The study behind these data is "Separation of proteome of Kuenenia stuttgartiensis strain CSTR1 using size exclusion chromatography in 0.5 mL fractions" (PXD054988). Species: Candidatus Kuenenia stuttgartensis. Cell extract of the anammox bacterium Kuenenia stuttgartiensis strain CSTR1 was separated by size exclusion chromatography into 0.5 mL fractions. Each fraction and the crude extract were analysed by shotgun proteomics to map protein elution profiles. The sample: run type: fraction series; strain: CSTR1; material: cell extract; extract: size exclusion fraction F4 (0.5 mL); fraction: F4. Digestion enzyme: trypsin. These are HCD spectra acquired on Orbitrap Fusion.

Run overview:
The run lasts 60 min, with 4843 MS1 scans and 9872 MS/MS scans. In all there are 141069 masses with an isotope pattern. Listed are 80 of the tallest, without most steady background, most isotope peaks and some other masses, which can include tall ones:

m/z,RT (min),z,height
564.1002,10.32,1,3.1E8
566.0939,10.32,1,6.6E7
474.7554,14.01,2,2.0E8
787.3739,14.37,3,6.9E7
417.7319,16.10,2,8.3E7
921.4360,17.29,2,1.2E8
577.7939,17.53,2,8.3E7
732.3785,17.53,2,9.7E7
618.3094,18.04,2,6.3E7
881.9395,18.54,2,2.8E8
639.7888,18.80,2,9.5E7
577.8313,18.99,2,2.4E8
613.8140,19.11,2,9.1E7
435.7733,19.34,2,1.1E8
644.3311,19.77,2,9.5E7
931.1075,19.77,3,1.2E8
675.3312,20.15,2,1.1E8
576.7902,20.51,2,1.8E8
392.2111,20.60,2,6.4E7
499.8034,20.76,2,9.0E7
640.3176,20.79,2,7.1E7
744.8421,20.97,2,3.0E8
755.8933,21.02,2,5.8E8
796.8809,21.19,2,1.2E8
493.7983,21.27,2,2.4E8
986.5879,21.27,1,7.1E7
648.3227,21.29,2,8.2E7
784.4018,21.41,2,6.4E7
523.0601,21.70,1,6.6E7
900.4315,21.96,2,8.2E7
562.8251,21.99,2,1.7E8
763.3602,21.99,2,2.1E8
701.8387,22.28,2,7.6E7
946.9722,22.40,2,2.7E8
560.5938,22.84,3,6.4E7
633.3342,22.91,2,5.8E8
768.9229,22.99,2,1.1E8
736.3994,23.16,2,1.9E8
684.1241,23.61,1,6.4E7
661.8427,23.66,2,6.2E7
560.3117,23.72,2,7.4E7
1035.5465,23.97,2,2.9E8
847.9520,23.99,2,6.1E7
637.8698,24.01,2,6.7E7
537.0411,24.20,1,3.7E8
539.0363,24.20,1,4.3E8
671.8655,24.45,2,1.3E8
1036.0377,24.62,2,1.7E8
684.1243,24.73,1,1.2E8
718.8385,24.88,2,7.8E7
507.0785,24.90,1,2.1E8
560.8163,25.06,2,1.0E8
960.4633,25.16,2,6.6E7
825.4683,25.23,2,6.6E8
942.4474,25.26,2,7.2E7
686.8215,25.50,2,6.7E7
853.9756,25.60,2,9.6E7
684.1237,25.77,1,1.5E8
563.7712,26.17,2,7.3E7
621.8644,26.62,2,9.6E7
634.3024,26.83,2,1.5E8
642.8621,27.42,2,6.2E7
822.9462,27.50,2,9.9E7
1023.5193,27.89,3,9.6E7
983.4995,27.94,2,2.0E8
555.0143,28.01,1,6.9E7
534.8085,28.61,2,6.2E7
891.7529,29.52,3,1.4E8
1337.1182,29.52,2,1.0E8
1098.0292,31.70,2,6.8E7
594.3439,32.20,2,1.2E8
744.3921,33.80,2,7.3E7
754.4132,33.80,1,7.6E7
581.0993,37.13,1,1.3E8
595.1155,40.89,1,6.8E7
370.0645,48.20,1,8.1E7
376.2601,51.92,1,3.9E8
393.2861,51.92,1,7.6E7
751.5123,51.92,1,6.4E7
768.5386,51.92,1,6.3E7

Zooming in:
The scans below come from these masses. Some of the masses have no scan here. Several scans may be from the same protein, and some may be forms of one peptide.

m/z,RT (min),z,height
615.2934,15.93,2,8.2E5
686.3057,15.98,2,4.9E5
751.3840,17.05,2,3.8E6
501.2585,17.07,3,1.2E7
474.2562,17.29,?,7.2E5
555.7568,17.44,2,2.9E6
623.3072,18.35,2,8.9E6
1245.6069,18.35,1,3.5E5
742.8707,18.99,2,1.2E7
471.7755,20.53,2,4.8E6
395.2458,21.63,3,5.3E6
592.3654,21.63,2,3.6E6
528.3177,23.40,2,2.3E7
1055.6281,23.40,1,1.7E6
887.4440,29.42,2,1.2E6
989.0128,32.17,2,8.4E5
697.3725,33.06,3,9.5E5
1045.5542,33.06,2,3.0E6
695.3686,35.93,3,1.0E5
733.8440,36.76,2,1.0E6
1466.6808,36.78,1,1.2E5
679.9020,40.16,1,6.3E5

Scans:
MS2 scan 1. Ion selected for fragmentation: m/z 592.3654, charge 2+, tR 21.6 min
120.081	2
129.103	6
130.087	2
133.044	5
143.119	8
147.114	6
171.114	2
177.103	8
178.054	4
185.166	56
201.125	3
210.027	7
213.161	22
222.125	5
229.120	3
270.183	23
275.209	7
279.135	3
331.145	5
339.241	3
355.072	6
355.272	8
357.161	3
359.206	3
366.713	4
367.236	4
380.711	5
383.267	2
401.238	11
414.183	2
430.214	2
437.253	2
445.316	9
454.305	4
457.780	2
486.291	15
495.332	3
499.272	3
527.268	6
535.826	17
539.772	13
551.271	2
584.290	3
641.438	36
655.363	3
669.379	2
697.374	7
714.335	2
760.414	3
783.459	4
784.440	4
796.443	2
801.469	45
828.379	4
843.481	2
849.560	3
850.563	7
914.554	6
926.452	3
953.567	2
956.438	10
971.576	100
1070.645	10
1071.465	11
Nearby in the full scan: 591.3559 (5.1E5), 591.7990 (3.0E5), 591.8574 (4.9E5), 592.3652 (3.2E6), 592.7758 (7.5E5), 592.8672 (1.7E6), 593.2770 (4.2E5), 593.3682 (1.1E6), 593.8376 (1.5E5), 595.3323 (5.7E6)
Interpretation: IVGIC[+57.0215]PVGIKK, high
Peak assignments: 147.114 is y1 | 275.209 is y2 | 445.316 is y4 | 641.438 is y6 | 801.469 is y7 | 401.238 is y7++ | 914.554 is y8 | 457.780 is y8++ | 971.576 is y9 | 486.291 is y9++ | 1070.645 is y10 | 535.826 is y10++ | 213.161 is b2 | 270.183 is b3 | 383.267 is b4 | 796.443 is b8 | 129.103 is y1-H2O | 130.087 is y1-NH3 | 784.440 is y7-NH3 | 185.166 is a2 | 355.272 is a4 | 143.119 is int(GI-CO) | 171.114 is int(GI) | 331.145 is int(GIC[+57.0215]) | 357.161 is int(C[+57.0215]PV) | 367.236 is int(PVGI) | 414.183 is int(C[+57.0215]PVG) | 430.214 is int(VGIC[+57.0215]) | 495.332 is int(PVGIK) | 133.044 is immonium C(cam)

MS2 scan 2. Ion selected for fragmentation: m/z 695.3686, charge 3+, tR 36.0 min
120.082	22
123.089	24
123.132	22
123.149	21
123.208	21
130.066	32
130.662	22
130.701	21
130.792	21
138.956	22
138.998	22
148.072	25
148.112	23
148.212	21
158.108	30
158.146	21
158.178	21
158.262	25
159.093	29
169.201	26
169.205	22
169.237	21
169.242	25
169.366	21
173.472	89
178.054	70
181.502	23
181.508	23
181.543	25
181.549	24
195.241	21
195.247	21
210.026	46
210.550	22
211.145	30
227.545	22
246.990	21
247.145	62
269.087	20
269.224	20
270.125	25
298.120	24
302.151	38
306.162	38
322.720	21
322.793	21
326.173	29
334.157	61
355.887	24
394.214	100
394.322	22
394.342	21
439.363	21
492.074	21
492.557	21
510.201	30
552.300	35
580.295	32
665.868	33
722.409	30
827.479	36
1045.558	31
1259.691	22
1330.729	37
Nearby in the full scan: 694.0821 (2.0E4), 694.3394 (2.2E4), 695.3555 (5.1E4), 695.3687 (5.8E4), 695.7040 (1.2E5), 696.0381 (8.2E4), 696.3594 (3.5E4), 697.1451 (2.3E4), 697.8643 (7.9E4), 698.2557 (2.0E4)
Interpretation: EWDPLIATLNELEGEVKK, fairly high
Peak assignments: 1045.558 is y9 | 1259.691 is y11 | 1330.729 is y12 | 665.868 is y12++ | 722.409 is y13++ | 827.479 is y15++ | 298.120 is b2-H2O | 510.201 is b4-H2O | 159.093 is immonium W

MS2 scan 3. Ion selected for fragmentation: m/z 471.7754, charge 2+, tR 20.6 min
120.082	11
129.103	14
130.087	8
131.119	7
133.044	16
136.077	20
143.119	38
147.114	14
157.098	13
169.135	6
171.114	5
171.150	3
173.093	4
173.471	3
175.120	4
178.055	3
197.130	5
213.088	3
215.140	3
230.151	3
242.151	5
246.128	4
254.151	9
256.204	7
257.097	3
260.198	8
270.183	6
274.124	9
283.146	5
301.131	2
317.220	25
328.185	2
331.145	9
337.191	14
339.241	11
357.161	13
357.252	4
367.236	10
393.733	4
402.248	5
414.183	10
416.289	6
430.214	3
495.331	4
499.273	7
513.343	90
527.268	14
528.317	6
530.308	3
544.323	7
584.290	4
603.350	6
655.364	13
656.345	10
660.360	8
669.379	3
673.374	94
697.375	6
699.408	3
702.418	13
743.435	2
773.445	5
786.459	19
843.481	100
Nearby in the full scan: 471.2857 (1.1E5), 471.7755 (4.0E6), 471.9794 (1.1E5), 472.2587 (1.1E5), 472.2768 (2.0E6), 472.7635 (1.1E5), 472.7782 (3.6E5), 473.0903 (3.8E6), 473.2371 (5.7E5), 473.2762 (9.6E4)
Relative to scan 1, the neutral mass is about 241.18 Da lighter. The peaks in common include scan 1's y1. Moved by the same mass, divided by the ion's charge: scan 1's y8 to 673.374 (y6 here), y8++ to 337.191 (y6++ here).
Interpretation: VGIC[+57.0215]PVGIK, high
Peak assignments: 147.114 is y1 | 260.198 is y2 | 317.220 is y3 | 416.289 is y4 | 513.343 is y5 | 673.374 is y6 | 337.191 is y6++ | 786.459 is y7 | 393.733 is y7++ | 843.481 is y8 | 157.098 is b2 | 270.183 is b3 | 430.214 is b4 | 527.268 is b5 | 130.087 is y1-NH3 | 656.345 is y6-NH3 | 129.103 is a2 | 499.273 is a5 | 143.119 is int(GI-CO) | 169.135 is int(PV-CO) | 171.114 is int(GI) | 197.130 is int(PV) | 246.128 is int(IC[+57.0215]-CO) | 254.151 is int(PVG) | 274.124 is int(IC[+57.0215]) | 331.145 is int(GIC[+57.0215]) | 357.161 is int(C[+57.0215]PV) | 367.236 is int(PVGI) | 414.183 is int(C[+57.0215]PVG) | 133.044 is immonium C(cam)

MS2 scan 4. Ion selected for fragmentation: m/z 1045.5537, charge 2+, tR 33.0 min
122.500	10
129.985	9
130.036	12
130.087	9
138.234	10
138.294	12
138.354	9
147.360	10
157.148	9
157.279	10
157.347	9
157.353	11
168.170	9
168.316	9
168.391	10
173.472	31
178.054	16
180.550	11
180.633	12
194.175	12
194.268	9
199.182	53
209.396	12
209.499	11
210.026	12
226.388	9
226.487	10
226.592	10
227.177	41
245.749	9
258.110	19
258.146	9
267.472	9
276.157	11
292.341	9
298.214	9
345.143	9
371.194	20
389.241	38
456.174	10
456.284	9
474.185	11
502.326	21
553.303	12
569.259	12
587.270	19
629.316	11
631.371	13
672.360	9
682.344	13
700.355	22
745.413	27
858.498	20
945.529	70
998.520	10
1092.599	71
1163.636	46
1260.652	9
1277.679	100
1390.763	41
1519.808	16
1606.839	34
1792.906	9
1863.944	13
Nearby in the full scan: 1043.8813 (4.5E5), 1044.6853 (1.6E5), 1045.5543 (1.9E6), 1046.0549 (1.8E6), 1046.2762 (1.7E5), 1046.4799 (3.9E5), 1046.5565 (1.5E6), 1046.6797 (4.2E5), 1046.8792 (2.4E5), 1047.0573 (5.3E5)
Interpretation: LIAGESEINAFSLNEILEK, high
Peak assignments: 276.157 is y2 | 389.241 is y3 | 502.326 is y4 | 631.371 is y5 | 745.413 is y6 | 858.498 is y7 | 945.529 is y8 | 1092.599 is y9 | 1163.636 is y10 | 1277.679 is y11 | 1390.763 is y12 | 1519.808 is y13 | 1606.839 is y14 | 1792.906 is y16 | 1863.944 is y17 | 227.177 is b2 | 298.214 is b3 | 700.355 is b7 | 998.520 is b10 | 130.087 is y1-NH3 | 258.146 is y2-H2O | 1260.652 is y11-NH3 | 553.303 is b6-H2O | 682.344 is b7-H2O | 199.182 is a2 | 672.360 is a7 | 258.110 is int(AGE) | 345.143 is int(AGES) | 371.194 is int(IAGE)

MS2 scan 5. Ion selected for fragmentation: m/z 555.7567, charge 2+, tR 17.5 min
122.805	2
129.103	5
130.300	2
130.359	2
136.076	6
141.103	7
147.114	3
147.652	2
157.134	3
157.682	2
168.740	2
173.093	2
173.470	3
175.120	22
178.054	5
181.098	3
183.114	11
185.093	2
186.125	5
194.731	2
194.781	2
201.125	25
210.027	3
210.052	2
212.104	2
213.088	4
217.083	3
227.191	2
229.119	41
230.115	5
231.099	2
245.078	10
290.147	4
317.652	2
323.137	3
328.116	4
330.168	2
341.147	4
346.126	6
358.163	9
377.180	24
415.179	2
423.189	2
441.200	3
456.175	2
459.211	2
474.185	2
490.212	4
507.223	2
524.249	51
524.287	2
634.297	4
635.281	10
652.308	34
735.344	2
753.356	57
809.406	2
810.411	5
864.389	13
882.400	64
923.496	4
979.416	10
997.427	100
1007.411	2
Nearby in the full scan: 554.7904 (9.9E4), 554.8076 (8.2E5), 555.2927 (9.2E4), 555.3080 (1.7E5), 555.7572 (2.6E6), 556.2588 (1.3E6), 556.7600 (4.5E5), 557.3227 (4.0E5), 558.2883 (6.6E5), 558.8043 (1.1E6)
Interpretation: IDETQFSDR, high
Peak assignments: 175.120 is y1 | 290.147 is y2 | 377.180 is y3 | 524.249 is y4 | 652.308 is y5 | 753.356 is y6 | 882.400 is y7 | 997.427 is y8 | 229.119 is b2 | 358.163 is b3 | 459.211 is b4 | 507.223 is y4-NH3 | 634.297 is y5-H2O | 635.281 is y5-NH3 | 317.652 is y5-H2O++ | 735.344 is y6-H2O | 864.389 is y7-H2O | 979.416 is y8-H2O | 490.212 is y8-H2O++ | 441.200 is b4-H2O | 201.125 is a2 | 330.168 is a3 | 212.104 is int(TQ-H2O) | 213.088 is int(ET-H2O) | 217.083 is int(DE-CO) | 230.115 is int(TQ) | 231.099 is int(ET) | 245.078 is int(DE) | 328.116 is int(DET-H2O) | 346.126 is int(DET) | 474.185 is int(DETQ)

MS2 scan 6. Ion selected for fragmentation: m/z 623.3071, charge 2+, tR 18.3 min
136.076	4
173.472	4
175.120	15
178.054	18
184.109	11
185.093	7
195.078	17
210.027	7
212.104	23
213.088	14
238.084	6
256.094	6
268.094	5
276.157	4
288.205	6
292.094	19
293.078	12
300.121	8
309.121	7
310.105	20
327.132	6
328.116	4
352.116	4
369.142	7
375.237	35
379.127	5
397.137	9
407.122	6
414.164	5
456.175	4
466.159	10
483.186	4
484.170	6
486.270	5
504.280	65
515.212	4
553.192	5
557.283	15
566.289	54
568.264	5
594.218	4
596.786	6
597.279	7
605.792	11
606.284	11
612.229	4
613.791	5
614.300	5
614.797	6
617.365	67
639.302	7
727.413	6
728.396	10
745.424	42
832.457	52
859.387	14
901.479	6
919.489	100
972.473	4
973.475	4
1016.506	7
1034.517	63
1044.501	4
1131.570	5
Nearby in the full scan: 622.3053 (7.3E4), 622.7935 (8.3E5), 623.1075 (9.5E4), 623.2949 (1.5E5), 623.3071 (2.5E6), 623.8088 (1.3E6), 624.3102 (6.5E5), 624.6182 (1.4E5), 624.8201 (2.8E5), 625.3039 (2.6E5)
Interpretation: NPDSSQIESLR, high
Peak assignments: 175.120 is y1 | 288.205 is y2 | 375.237 is y3 | 504.280 is y4 | 617.365 is y5 | 745.424 is y6 | 832.457 is y7 | 919.489 is y8 | 1034.517 is y9 | 1131.570 is y10 | 566.289 is y10++ | 212.104 is b2 | 327.132 is b3 | 414.164 is b4 | 486.270 is y4-H2O | 727.413 is y6-H2O | 728.396 is y6-NH3 | 901.479 is y8-H2O | 1016.506 is y9-H2O | 557.283 is y10-H2O++ | 195.078 is b2-NH3 | 309.121 is b3-H2O | 310.105 is b3-NH3 | 397.137 is b4-NH3 | 483.186 is b5-H2O | 484.170 is b5-NH3 | 612.229 is b6-NH3 | 184.109 is a2 | 614.300 is precursor-H2O++ | 614.797 is precursor-NH3++ | 185.093 is int(PD-CO) | 213.088 is int(PD) | 300.121 is int(PDS) | 515.212 is int(PDSSQ)

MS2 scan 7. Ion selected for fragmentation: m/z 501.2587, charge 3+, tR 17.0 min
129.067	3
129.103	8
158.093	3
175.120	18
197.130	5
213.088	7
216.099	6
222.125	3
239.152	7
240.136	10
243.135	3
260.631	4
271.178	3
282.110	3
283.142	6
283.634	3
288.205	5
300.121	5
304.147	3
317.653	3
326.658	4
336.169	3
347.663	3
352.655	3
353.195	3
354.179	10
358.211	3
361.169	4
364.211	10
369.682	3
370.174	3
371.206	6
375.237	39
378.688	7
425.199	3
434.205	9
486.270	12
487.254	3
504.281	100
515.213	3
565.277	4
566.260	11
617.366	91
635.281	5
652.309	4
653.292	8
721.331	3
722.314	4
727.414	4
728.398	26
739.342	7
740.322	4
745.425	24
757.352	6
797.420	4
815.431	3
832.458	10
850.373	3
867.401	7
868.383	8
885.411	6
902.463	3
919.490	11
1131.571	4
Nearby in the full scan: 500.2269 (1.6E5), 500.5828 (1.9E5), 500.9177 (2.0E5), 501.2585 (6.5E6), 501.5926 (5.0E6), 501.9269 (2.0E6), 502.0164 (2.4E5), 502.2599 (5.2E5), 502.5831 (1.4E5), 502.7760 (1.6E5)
Compared with scan 6, this peptide measures about 256.15 Da heavier. Shared peaks include that scan's y2, y3, y4, y5, y6, y7, y8 and y10.
Interpretation: QKNPDSSQIESLR, high
Peak assignments: 175.120 is y1 | 288.205 is y2 | 375.237 is y3 | 504.281 is y4 | 617.366 is y5 | 745.425 is y6 | 832.458 is y7 | 919.490 is y8 | 1131.571 is y10 | 371.206 is b3 | 757.352 is b7 | 885.411 is b8 | 158.093 is y1-NH3 | 271.178 is y2-NH3 | 358.211 is y3-NH3 | 486.270 is y4-H2O | 487.254 is y4-NH3 | 727.414 is y6-H2O | 728.398 is y6-NH3 | 364.211 is y6-H2O++ | 815.431 is y7-NH3 | 902.463 is y8-NH3 | 239.152 is b2-H2O | 240.136 is b2-NH3 | 353.195 is b3-H2O | 354.179 is b3-NH3 | 565.277 is b5-H2O | 566.260 is b5-NH3 | 283.142 is b5-H2O++ | 283.634 is b5-NH3++ | 652.309 is b6-H2O | 653.292 is b6-NH3 | 326.658 is b6-H2O++ | 739.342 is b7-H2O | 740.322 is b7-NH3 | 370.174 is b7-H2O++ | 867.401 is b8-H2O | 868.383 is b8-NH3 | 434.205 is b8-H2O++ | 213.088 is int(PD) | 216.099 is int(SQ) | 243.135 is int(IE) | 282.110 is int(PDS-H2O) | 300.121 is int(PDS) | 515.213 is int(PDSSQ)

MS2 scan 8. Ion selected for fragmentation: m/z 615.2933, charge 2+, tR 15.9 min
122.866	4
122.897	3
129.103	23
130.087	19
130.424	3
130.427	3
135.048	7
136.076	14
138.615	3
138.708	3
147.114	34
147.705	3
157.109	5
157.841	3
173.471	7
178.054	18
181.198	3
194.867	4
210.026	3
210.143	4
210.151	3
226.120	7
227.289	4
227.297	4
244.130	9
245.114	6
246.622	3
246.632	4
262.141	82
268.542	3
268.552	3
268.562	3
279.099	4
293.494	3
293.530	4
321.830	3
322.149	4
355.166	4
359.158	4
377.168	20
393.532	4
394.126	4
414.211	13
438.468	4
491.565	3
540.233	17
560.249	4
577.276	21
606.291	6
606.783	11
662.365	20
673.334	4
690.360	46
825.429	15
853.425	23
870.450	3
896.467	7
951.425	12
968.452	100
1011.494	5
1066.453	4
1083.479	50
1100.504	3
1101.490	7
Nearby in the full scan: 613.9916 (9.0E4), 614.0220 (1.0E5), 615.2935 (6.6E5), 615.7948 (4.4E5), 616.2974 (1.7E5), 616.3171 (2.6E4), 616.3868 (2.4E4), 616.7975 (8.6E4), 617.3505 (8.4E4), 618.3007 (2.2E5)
Interpretation: RQEYIYDDK, high
Peak assignments: 147.114 is y1 | 262.141 is y2 | 377.168 is y3 | 540.233 is y4 | 414.211 is b3 | 577.276 is b4 | 690.360 is b5 | 853.425 is b6 | 968.452 is b7 | 1083.479 is b8 | 129.103 is y1-H2O | 130.087 is y1-NH3 | 244.130 is y2-H2O | 245.114 is y2-NH3 | 359.158 is y3-H2O | 560.249 is b4-NH3 | 673.334 is b5-NH3 | 951.425 is b7-NH3 | 1066.453 is b8-NH3 | 662.365 is a5 | 825.429 is a6 | 606.291 is precursor-H2O++ | 606.783 is precursor-NH3++ | 279.099 is int(YD) | 394.126 is int(YDD) | 136.076 is immonium Y

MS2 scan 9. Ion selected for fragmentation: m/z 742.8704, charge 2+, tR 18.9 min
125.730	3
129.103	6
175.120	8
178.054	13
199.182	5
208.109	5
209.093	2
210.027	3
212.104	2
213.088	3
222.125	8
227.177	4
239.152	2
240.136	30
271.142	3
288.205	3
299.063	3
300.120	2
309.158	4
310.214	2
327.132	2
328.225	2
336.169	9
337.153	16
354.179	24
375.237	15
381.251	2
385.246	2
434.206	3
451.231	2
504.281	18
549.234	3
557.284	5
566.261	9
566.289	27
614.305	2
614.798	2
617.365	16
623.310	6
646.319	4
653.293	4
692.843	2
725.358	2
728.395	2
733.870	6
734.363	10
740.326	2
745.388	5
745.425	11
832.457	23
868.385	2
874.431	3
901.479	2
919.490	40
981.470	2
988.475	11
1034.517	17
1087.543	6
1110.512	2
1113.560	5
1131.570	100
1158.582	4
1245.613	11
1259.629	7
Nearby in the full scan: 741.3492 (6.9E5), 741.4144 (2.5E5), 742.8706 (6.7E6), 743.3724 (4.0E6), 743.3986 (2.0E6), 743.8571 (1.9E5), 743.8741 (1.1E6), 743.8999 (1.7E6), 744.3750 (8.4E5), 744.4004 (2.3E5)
Compared with scan 7, the neutral mass is about 17.03 Da lighter. Recurring here: that scan's y2, y3, y4, y5, y6, y7, y8 and y10. Shifted by that mass: scan 7's b3 to 354.179, b7 to 740.326, b8 to 868.385.
Interpretation: [-17.0265]-QKNPDSSQIESLR, high
Peak assignments: 175.120 is y1 | 288.205 is y2 | 375.237 is y3 | 504.281 is y4 | 617.365 is y5 | 745.425 is y6 | 832.457 is y7 | 919.490 is y8 | 1034.517 is y9 | 1131.570 is y10 | 566.289 is y10++ | 1245.613 is y11 | 623.310 is y11++ | 240.136 is b2 | 354.179 is b3 | 451.231 is b4 | 566.261 is b5 | 653.293 is b6 | 740.326 is b7 | 868.385 is b8 | 981.470 is b9 | 1110.512 is b10 | 728.395 is y6-NH3 | 901.479 is y8-H2O | 1113.560 is y10-H2O | 557.284 is y10-H2O++ | 614.305 is y11-H2O++ | 614.798 is y11-NH3++ | 222.125 is b2-H2O | 336.169 is b3-H2O | 337.153 is b3-NH3 | 434.206 is b4-NH3 | 549.234 is b5-NH3 | 733.870 is precursor-H2O++ | 734.363 is precursor-NH3++ | 212.104 is int(NP) | 213.088 is int(PD) | 300.120 is int(PDS) | 327.132 is int(NPD)

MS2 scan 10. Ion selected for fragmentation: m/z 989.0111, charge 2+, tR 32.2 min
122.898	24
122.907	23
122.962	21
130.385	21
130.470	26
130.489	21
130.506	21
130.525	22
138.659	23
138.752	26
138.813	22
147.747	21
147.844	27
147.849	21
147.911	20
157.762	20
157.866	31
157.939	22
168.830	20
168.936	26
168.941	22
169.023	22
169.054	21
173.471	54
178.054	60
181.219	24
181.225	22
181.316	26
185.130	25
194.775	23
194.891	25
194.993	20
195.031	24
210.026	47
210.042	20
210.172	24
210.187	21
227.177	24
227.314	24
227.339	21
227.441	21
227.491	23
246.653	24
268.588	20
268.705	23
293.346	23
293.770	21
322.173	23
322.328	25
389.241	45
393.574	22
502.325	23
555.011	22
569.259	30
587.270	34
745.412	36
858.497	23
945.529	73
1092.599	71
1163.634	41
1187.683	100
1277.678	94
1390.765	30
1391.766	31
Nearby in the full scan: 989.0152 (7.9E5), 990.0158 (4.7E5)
Relative to scan 4, this peptide measures about 113.09 Da lighter. Recurring here: scan 4's y4, y6, y7, y8, y9, y10, y11 and y12. Moved by the same mass: that scan's b3 to 185.130 (b2 here), b7 to 587.270 (b6 here).
Interpretation: IAGESEINAFSLNEILEK, high
Peak assignments: 389.241 is y3 | 502.325 is y4 | 745.412 is y6 | 858.497 is y7 | 945.529 is y8 | 1092.599 is y9 | 1163.634 is y10 | 1277.678 is y11 | 1390.765 is y12 | 185.130 is b2 | 587.270 is b6 | 569.259 is b6-H2O | 1391.766 is y12 isotope

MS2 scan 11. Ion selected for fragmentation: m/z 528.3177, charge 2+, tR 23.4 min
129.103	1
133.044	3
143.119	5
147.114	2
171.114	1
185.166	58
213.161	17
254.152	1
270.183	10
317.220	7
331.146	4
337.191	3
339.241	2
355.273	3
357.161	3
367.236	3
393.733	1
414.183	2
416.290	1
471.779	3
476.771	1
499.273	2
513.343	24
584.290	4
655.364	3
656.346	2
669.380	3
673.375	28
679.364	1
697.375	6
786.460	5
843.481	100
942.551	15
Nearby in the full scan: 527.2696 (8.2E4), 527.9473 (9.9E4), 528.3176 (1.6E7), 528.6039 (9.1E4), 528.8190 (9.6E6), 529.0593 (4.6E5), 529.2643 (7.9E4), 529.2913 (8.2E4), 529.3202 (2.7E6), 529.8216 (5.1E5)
Compared with scan 3, the neutral mass is about 113.08 Da heavier. Recurring here: that scan's y3, y4, y5, y6, y6++, y7, y7++ and y8. Moved by the same mass: that scan's b2 to 270.183 (b3 here).
Interpretation: IVGIC[+57.0215]PVGIK, high
Peak assignments: 147.114 is y1 | 317.220 is y3 | 416.290 is y4 | 513.343 is y5 | 673.375 is y6 | 337.191 is y6++ | 786.460 is y7 | 393.733 is y7++ | 843.481 is y8 | 942.551 is y9 | 471.779 is y9++ | 213.161 is b2 | 270.183 is b3 | 129.103 is y1-H2O | 656.346 is y6-NH3 | 185.166 is a2 | 143.119 is int(GI-CO) | 171.114 is int(GI) | 254.152 is int(PVG) | 331.146 is int(GIC[+57.0215]) | 357.161 is int(C[+57.0215]PV) | 367.236 is int(PVGI) | 414.183 is int(C[+57.0215]PVG) | 133.044 is immonium C(cam)

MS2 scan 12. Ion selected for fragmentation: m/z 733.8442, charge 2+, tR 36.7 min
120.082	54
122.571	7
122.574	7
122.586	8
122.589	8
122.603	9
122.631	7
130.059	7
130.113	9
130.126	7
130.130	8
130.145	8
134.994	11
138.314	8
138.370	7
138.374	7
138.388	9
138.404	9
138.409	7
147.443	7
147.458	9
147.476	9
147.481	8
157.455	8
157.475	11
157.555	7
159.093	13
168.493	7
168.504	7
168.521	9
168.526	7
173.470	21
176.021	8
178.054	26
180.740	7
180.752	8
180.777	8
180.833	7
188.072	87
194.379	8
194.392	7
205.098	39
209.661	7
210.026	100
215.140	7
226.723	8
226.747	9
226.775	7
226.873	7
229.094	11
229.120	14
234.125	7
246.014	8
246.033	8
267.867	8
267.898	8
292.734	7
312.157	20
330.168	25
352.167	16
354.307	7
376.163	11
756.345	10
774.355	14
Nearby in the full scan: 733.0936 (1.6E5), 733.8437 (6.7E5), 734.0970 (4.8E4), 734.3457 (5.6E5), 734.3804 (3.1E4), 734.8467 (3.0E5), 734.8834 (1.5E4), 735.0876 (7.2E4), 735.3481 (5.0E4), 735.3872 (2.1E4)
Interpretation: LDTLESDINNFW, fairly high
Peak assignments: 205.098 is y1 | 352.167 is y2 | 229.120 is b2 | 330.168 is b3 | 774.355 is b7 | 312.157 is b3-H2O | 756.345 is b7-H2O | 376.163 is int(NNF) | 120.082 is immonium F | 159.093 is immonium W

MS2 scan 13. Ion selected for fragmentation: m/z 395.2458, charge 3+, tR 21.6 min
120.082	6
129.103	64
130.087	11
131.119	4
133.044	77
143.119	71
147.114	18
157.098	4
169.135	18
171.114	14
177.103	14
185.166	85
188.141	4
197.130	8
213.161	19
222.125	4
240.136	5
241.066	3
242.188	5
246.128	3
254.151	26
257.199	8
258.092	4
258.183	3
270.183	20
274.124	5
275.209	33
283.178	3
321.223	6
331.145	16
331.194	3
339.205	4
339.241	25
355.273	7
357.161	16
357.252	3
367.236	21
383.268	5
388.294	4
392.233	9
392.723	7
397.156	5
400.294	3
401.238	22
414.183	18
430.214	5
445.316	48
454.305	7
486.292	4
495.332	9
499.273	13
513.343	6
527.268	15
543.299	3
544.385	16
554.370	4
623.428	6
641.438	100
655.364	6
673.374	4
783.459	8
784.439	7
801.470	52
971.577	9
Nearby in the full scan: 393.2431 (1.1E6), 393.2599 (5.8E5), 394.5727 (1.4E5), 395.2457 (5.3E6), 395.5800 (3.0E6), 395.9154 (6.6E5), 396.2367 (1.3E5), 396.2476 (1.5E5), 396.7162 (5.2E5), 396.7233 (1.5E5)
The same neutral mass as scan 1, in a different charge state and at about the same time. Recurring here: that scan's y1, y2, y4, y6, y7, y7++, y9 and y9++.
Interpretation: IVGIC[+57.0215]PVGIKK, high
Peak assignments: 147.114 is y1 | 275.209 is y2 | 388.294 is y3 | 445.316 is y4 | 544.385 is y5 | 641.438 is y6 | 321.223 is y6++ | 801.470 is y7 | 401.238 is y7++ | 971.577 is y9 | 486.292 is y9++ | 213.161 is b2 | 270.183 is b3 | 383.268 is b4 | 543.299 is b5 | 129.103 is y1-H2O | 130.087 is y1-NH3 | 257.199 is y2-H2O | 258.183 is y2-NH3 | 784.439 is y7-NH3 | 392.723 is y7-NH3++ | 185.166 is a2 | 242.188 is a3 | 355.273 is a4 | 143.119 is int(GI-CO) | 157.098 is int(VG) | 169.135 is int(PV-CO) | 171.114 is int(GI) | 197.130 is int(PV) | 246.128 is int(IC[+57.0215]-CO) | 254.151 is int(PVG) | 258.092 is int(C[+57.0215]P) | 274.124 is int(IC[+57.0215]) | 331.145 is int(GIC[+57.0215]) | 357.161 is int(C[+57.0215]PV) | 367.236 is int(PVGI) | 414.183 is int(C[+57.0215]PVG) | 430.214 is int(VGIC[+57.0215]) | 495.332 is int(PVGIK) | 133.044 is immonium C(cam)

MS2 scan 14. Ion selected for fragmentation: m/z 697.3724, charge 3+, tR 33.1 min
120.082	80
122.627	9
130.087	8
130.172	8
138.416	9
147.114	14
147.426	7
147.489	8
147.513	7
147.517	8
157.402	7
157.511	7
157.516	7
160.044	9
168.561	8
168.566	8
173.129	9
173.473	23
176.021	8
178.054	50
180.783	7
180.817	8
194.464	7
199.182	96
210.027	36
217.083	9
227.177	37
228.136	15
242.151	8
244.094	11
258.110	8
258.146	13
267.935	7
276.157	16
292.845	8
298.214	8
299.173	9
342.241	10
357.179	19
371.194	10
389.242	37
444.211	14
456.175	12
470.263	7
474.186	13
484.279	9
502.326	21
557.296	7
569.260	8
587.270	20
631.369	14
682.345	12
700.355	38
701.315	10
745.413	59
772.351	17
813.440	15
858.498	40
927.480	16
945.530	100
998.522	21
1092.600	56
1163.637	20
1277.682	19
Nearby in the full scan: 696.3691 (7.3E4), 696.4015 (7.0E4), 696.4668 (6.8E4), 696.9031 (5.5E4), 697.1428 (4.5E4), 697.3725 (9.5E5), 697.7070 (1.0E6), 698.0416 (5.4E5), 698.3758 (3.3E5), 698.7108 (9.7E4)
The same neutral mass as scan 4, in a different charge state and at about the same time. Shared peaks include scan 4's y4, y5, y6, y7, y8, y9, y10 and y11.
Interpretation: LIAGESEINAFSLNEILEK, high
Peak assignments: 147.114 is y1 | 276.157 is y2 | 389.242 is y3 | 502.326 is y4 | 631.369 is y5 | 745.413 is y6 | 858.498 is y7 | 945.530 is y8 | 1092.600 is y9 | 1163.637 is y10 | 1277.682 is y11 | 227.177 is b2 | 298.214 is b3 | 484.279 is b5 | 700.355 is b7 | 813.440 is b8 | 927.480 is b9 | 998.522 is b10 | 130.087 is y1-NH3 | 258.146 is y2-H2O | 682.345 is b7-H2O | 199.182 is a2 | 217.083 is int(ES) | 228.136 is int(IN) | 242.151 is int(IAG) | 244.094 is int(NE) | 258.110 is int(AGE) | 299.173 is int(INA) | 357.179 is int(EIN) | 371.194 is int(IAGE) | 444.211 is int(SEIN) | 470.263 is int(LNEI) | 120.082 is immonium F

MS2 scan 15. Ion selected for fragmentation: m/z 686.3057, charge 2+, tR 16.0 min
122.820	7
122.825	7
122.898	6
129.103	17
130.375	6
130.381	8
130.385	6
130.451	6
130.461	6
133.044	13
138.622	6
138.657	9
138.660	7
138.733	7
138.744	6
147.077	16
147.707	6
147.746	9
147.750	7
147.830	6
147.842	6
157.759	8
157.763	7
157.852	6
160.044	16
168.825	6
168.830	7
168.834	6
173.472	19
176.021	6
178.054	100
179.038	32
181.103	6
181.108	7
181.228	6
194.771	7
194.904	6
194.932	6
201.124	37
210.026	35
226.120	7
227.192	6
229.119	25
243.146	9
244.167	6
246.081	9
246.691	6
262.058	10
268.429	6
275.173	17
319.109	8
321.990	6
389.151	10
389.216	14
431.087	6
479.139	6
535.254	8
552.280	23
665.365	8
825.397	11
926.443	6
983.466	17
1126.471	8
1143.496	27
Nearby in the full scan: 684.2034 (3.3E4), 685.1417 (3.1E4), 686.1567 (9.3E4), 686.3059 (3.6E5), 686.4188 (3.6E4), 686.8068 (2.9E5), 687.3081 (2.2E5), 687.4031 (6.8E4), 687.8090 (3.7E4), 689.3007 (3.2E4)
Interpretation: VEC[+57.0215]GTC[+57.0215]IYNKQ, high
Peak assignments: 147.077 is y1 | 275.173 is y2 | 389.216 is y3 | 552.280 is y4 | 665.365 is y5 | 825.397 is y6 | 926.443 is y7 | 983.466 is y8 | 1143.496 is y9 | 229.119 is b2 | 389.151 is b3 | 535.254 is y4-NH3 | 1126.471 is y9-NH3 | 201.124 is a2 | 319.109 is int(C[+57.0215]GT) | 479.139 is int(C[+57.0215]GTC[+57.0215]) | 133.044 is immonium C(cam)

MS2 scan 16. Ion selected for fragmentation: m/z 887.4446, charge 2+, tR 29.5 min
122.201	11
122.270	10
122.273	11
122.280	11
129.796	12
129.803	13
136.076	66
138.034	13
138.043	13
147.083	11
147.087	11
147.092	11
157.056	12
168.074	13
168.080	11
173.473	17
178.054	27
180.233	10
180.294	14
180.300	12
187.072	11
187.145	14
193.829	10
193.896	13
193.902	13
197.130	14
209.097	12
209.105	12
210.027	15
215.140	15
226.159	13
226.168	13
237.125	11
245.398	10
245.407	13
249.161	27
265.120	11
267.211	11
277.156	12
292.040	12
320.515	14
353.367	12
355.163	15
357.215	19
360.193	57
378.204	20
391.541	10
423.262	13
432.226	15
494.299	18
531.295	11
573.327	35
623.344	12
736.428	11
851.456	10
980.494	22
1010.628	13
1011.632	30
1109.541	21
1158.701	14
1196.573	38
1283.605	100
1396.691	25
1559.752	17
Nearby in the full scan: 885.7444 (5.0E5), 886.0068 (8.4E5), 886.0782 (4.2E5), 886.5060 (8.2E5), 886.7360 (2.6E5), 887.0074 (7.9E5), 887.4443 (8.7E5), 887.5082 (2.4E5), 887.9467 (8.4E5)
Interpretation: ITYLSSEEDLEAYIK, high
Peak assignments: 423.262 is y3 | 494.299 is y4 | 623.344 is y5 | 736.428 is y6 | 851.456 is y7 | 980.494 is y8 | 1109.541 is y9 | 1196.573 is y10 | 1283.605 is y11 | 1396.691 is y12 | 1559.752 is y13 | 215.140 is b2 | 378.204 is b3 | 197.130 is b2-H2O | 360.193 is b3-H2O | 187.145 is a2 | 237.125 is int(TY-CO) | 249.161 is int(YL-CO) | 265.120 is int(TY) | 277.156 is int(YL) | 136.076 is immonium Y

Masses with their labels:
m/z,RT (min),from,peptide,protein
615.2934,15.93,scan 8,RQEYIYDDK,DNA gyrase subunit B (A0A2C9CG64)
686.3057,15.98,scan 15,VEC[+57.0215]GTC[+57.0215]IYNKQ,Uncharacterized protein (Q1Q4S1)
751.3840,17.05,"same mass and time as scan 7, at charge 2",QKNPDSSQIESLR,Uncharacterized protein (Q1Q4S1)
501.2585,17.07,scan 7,QKNPDSSQIESLR,Uncharacterized protein (Q1Q4S1)
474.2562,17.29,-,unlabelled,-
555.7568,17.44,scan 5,IDETQFSDR,Uncharacterized protein (Q1PY78)
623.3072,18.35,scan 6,NPDSSQIESLR,Uncharacterized protein (Q1Q4S1)
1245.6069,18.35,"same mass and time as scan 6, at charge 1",NPDSSQIESLR,Uncharacterized protein (Q1Q4S1)
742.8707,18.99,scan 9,[-17.0265]-QKNPDSSQIESLR,Uncharacterized protein (Q1Q4S1)
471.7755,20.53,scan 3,VGIC[+57.0215]PVGIK,Uncharacterized protein (Q1Q4S1)
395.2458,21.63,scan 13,IVGIC[+57.0215]PVGIKK,Uncharacterized protein (Q1Q4S1)
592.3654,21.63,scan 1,IVGIC[+57.0215]PVGIKK,Uncharacterized protein (Q1Q4S1)
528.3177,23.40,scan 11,IVGIC[+57.0215]PVGIK,Uncharacterized protein (Q1Q4S1)
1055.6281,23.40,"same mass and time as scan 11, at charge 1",IVGIC[+57.0215]PVGIK,Uncharacterized protein (Q1Q4S1)
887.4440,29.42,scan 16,ITYLSSEEDLEAYIK,DNA gyrase subunit B (A0A2C9CG64)
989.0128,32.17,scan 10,IAGESEINAFSLNEILEK,DNA gyrase subunit B (A0A2C9CG64)
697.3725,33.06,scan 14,LIAGESEINAFSLNEILEK,DNA gyrase subunit B (A0A2C9CG64)
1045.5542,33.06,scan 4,LIAGESEINAFSLNEILEK,DNA gyrase subunit B (A0A2C9CG64)
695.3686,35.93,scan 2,EWDPLIATLNELEGEVKK,Uncharacterized protein (Q1PY78)
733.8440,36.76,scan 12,LDTLESDINNFW,Uncharacterized protein (Q1PY78)
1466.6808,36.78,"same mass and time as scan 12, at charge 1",LDTLESDINNFW,Uncharacterized protein (Q1PY78)
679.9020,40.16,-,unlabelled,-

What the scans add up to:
- Scans 1, 3, 6, 7, 9, 11, 13 and 15: 6 peptides of Uncharacterized protein (KsCSTR_32160, Q1Q4S1, Kuenenia stuttgartiensis). These scans cover residues 10-20, 42-54 and 67-77 of its 77 residues.
- Scans 2, 5 and 12: 3 peptides of Uncharacterized protein (KsCSTR_12350, Q1PY78, Kuenenia stuttgartiensis). These scans cover residues 127-135, 183-200 and 273-284 of its 284 residues.
- Scans 4, 8, 10, 14 and 16: 4 peptides of DNA gyrase subunit B (gyrB_2, A0A2C9CG64, Kuenenia stuttgartiensis). These scans cover residues 550-558, 638-652 and 723-741 of its 820 residues.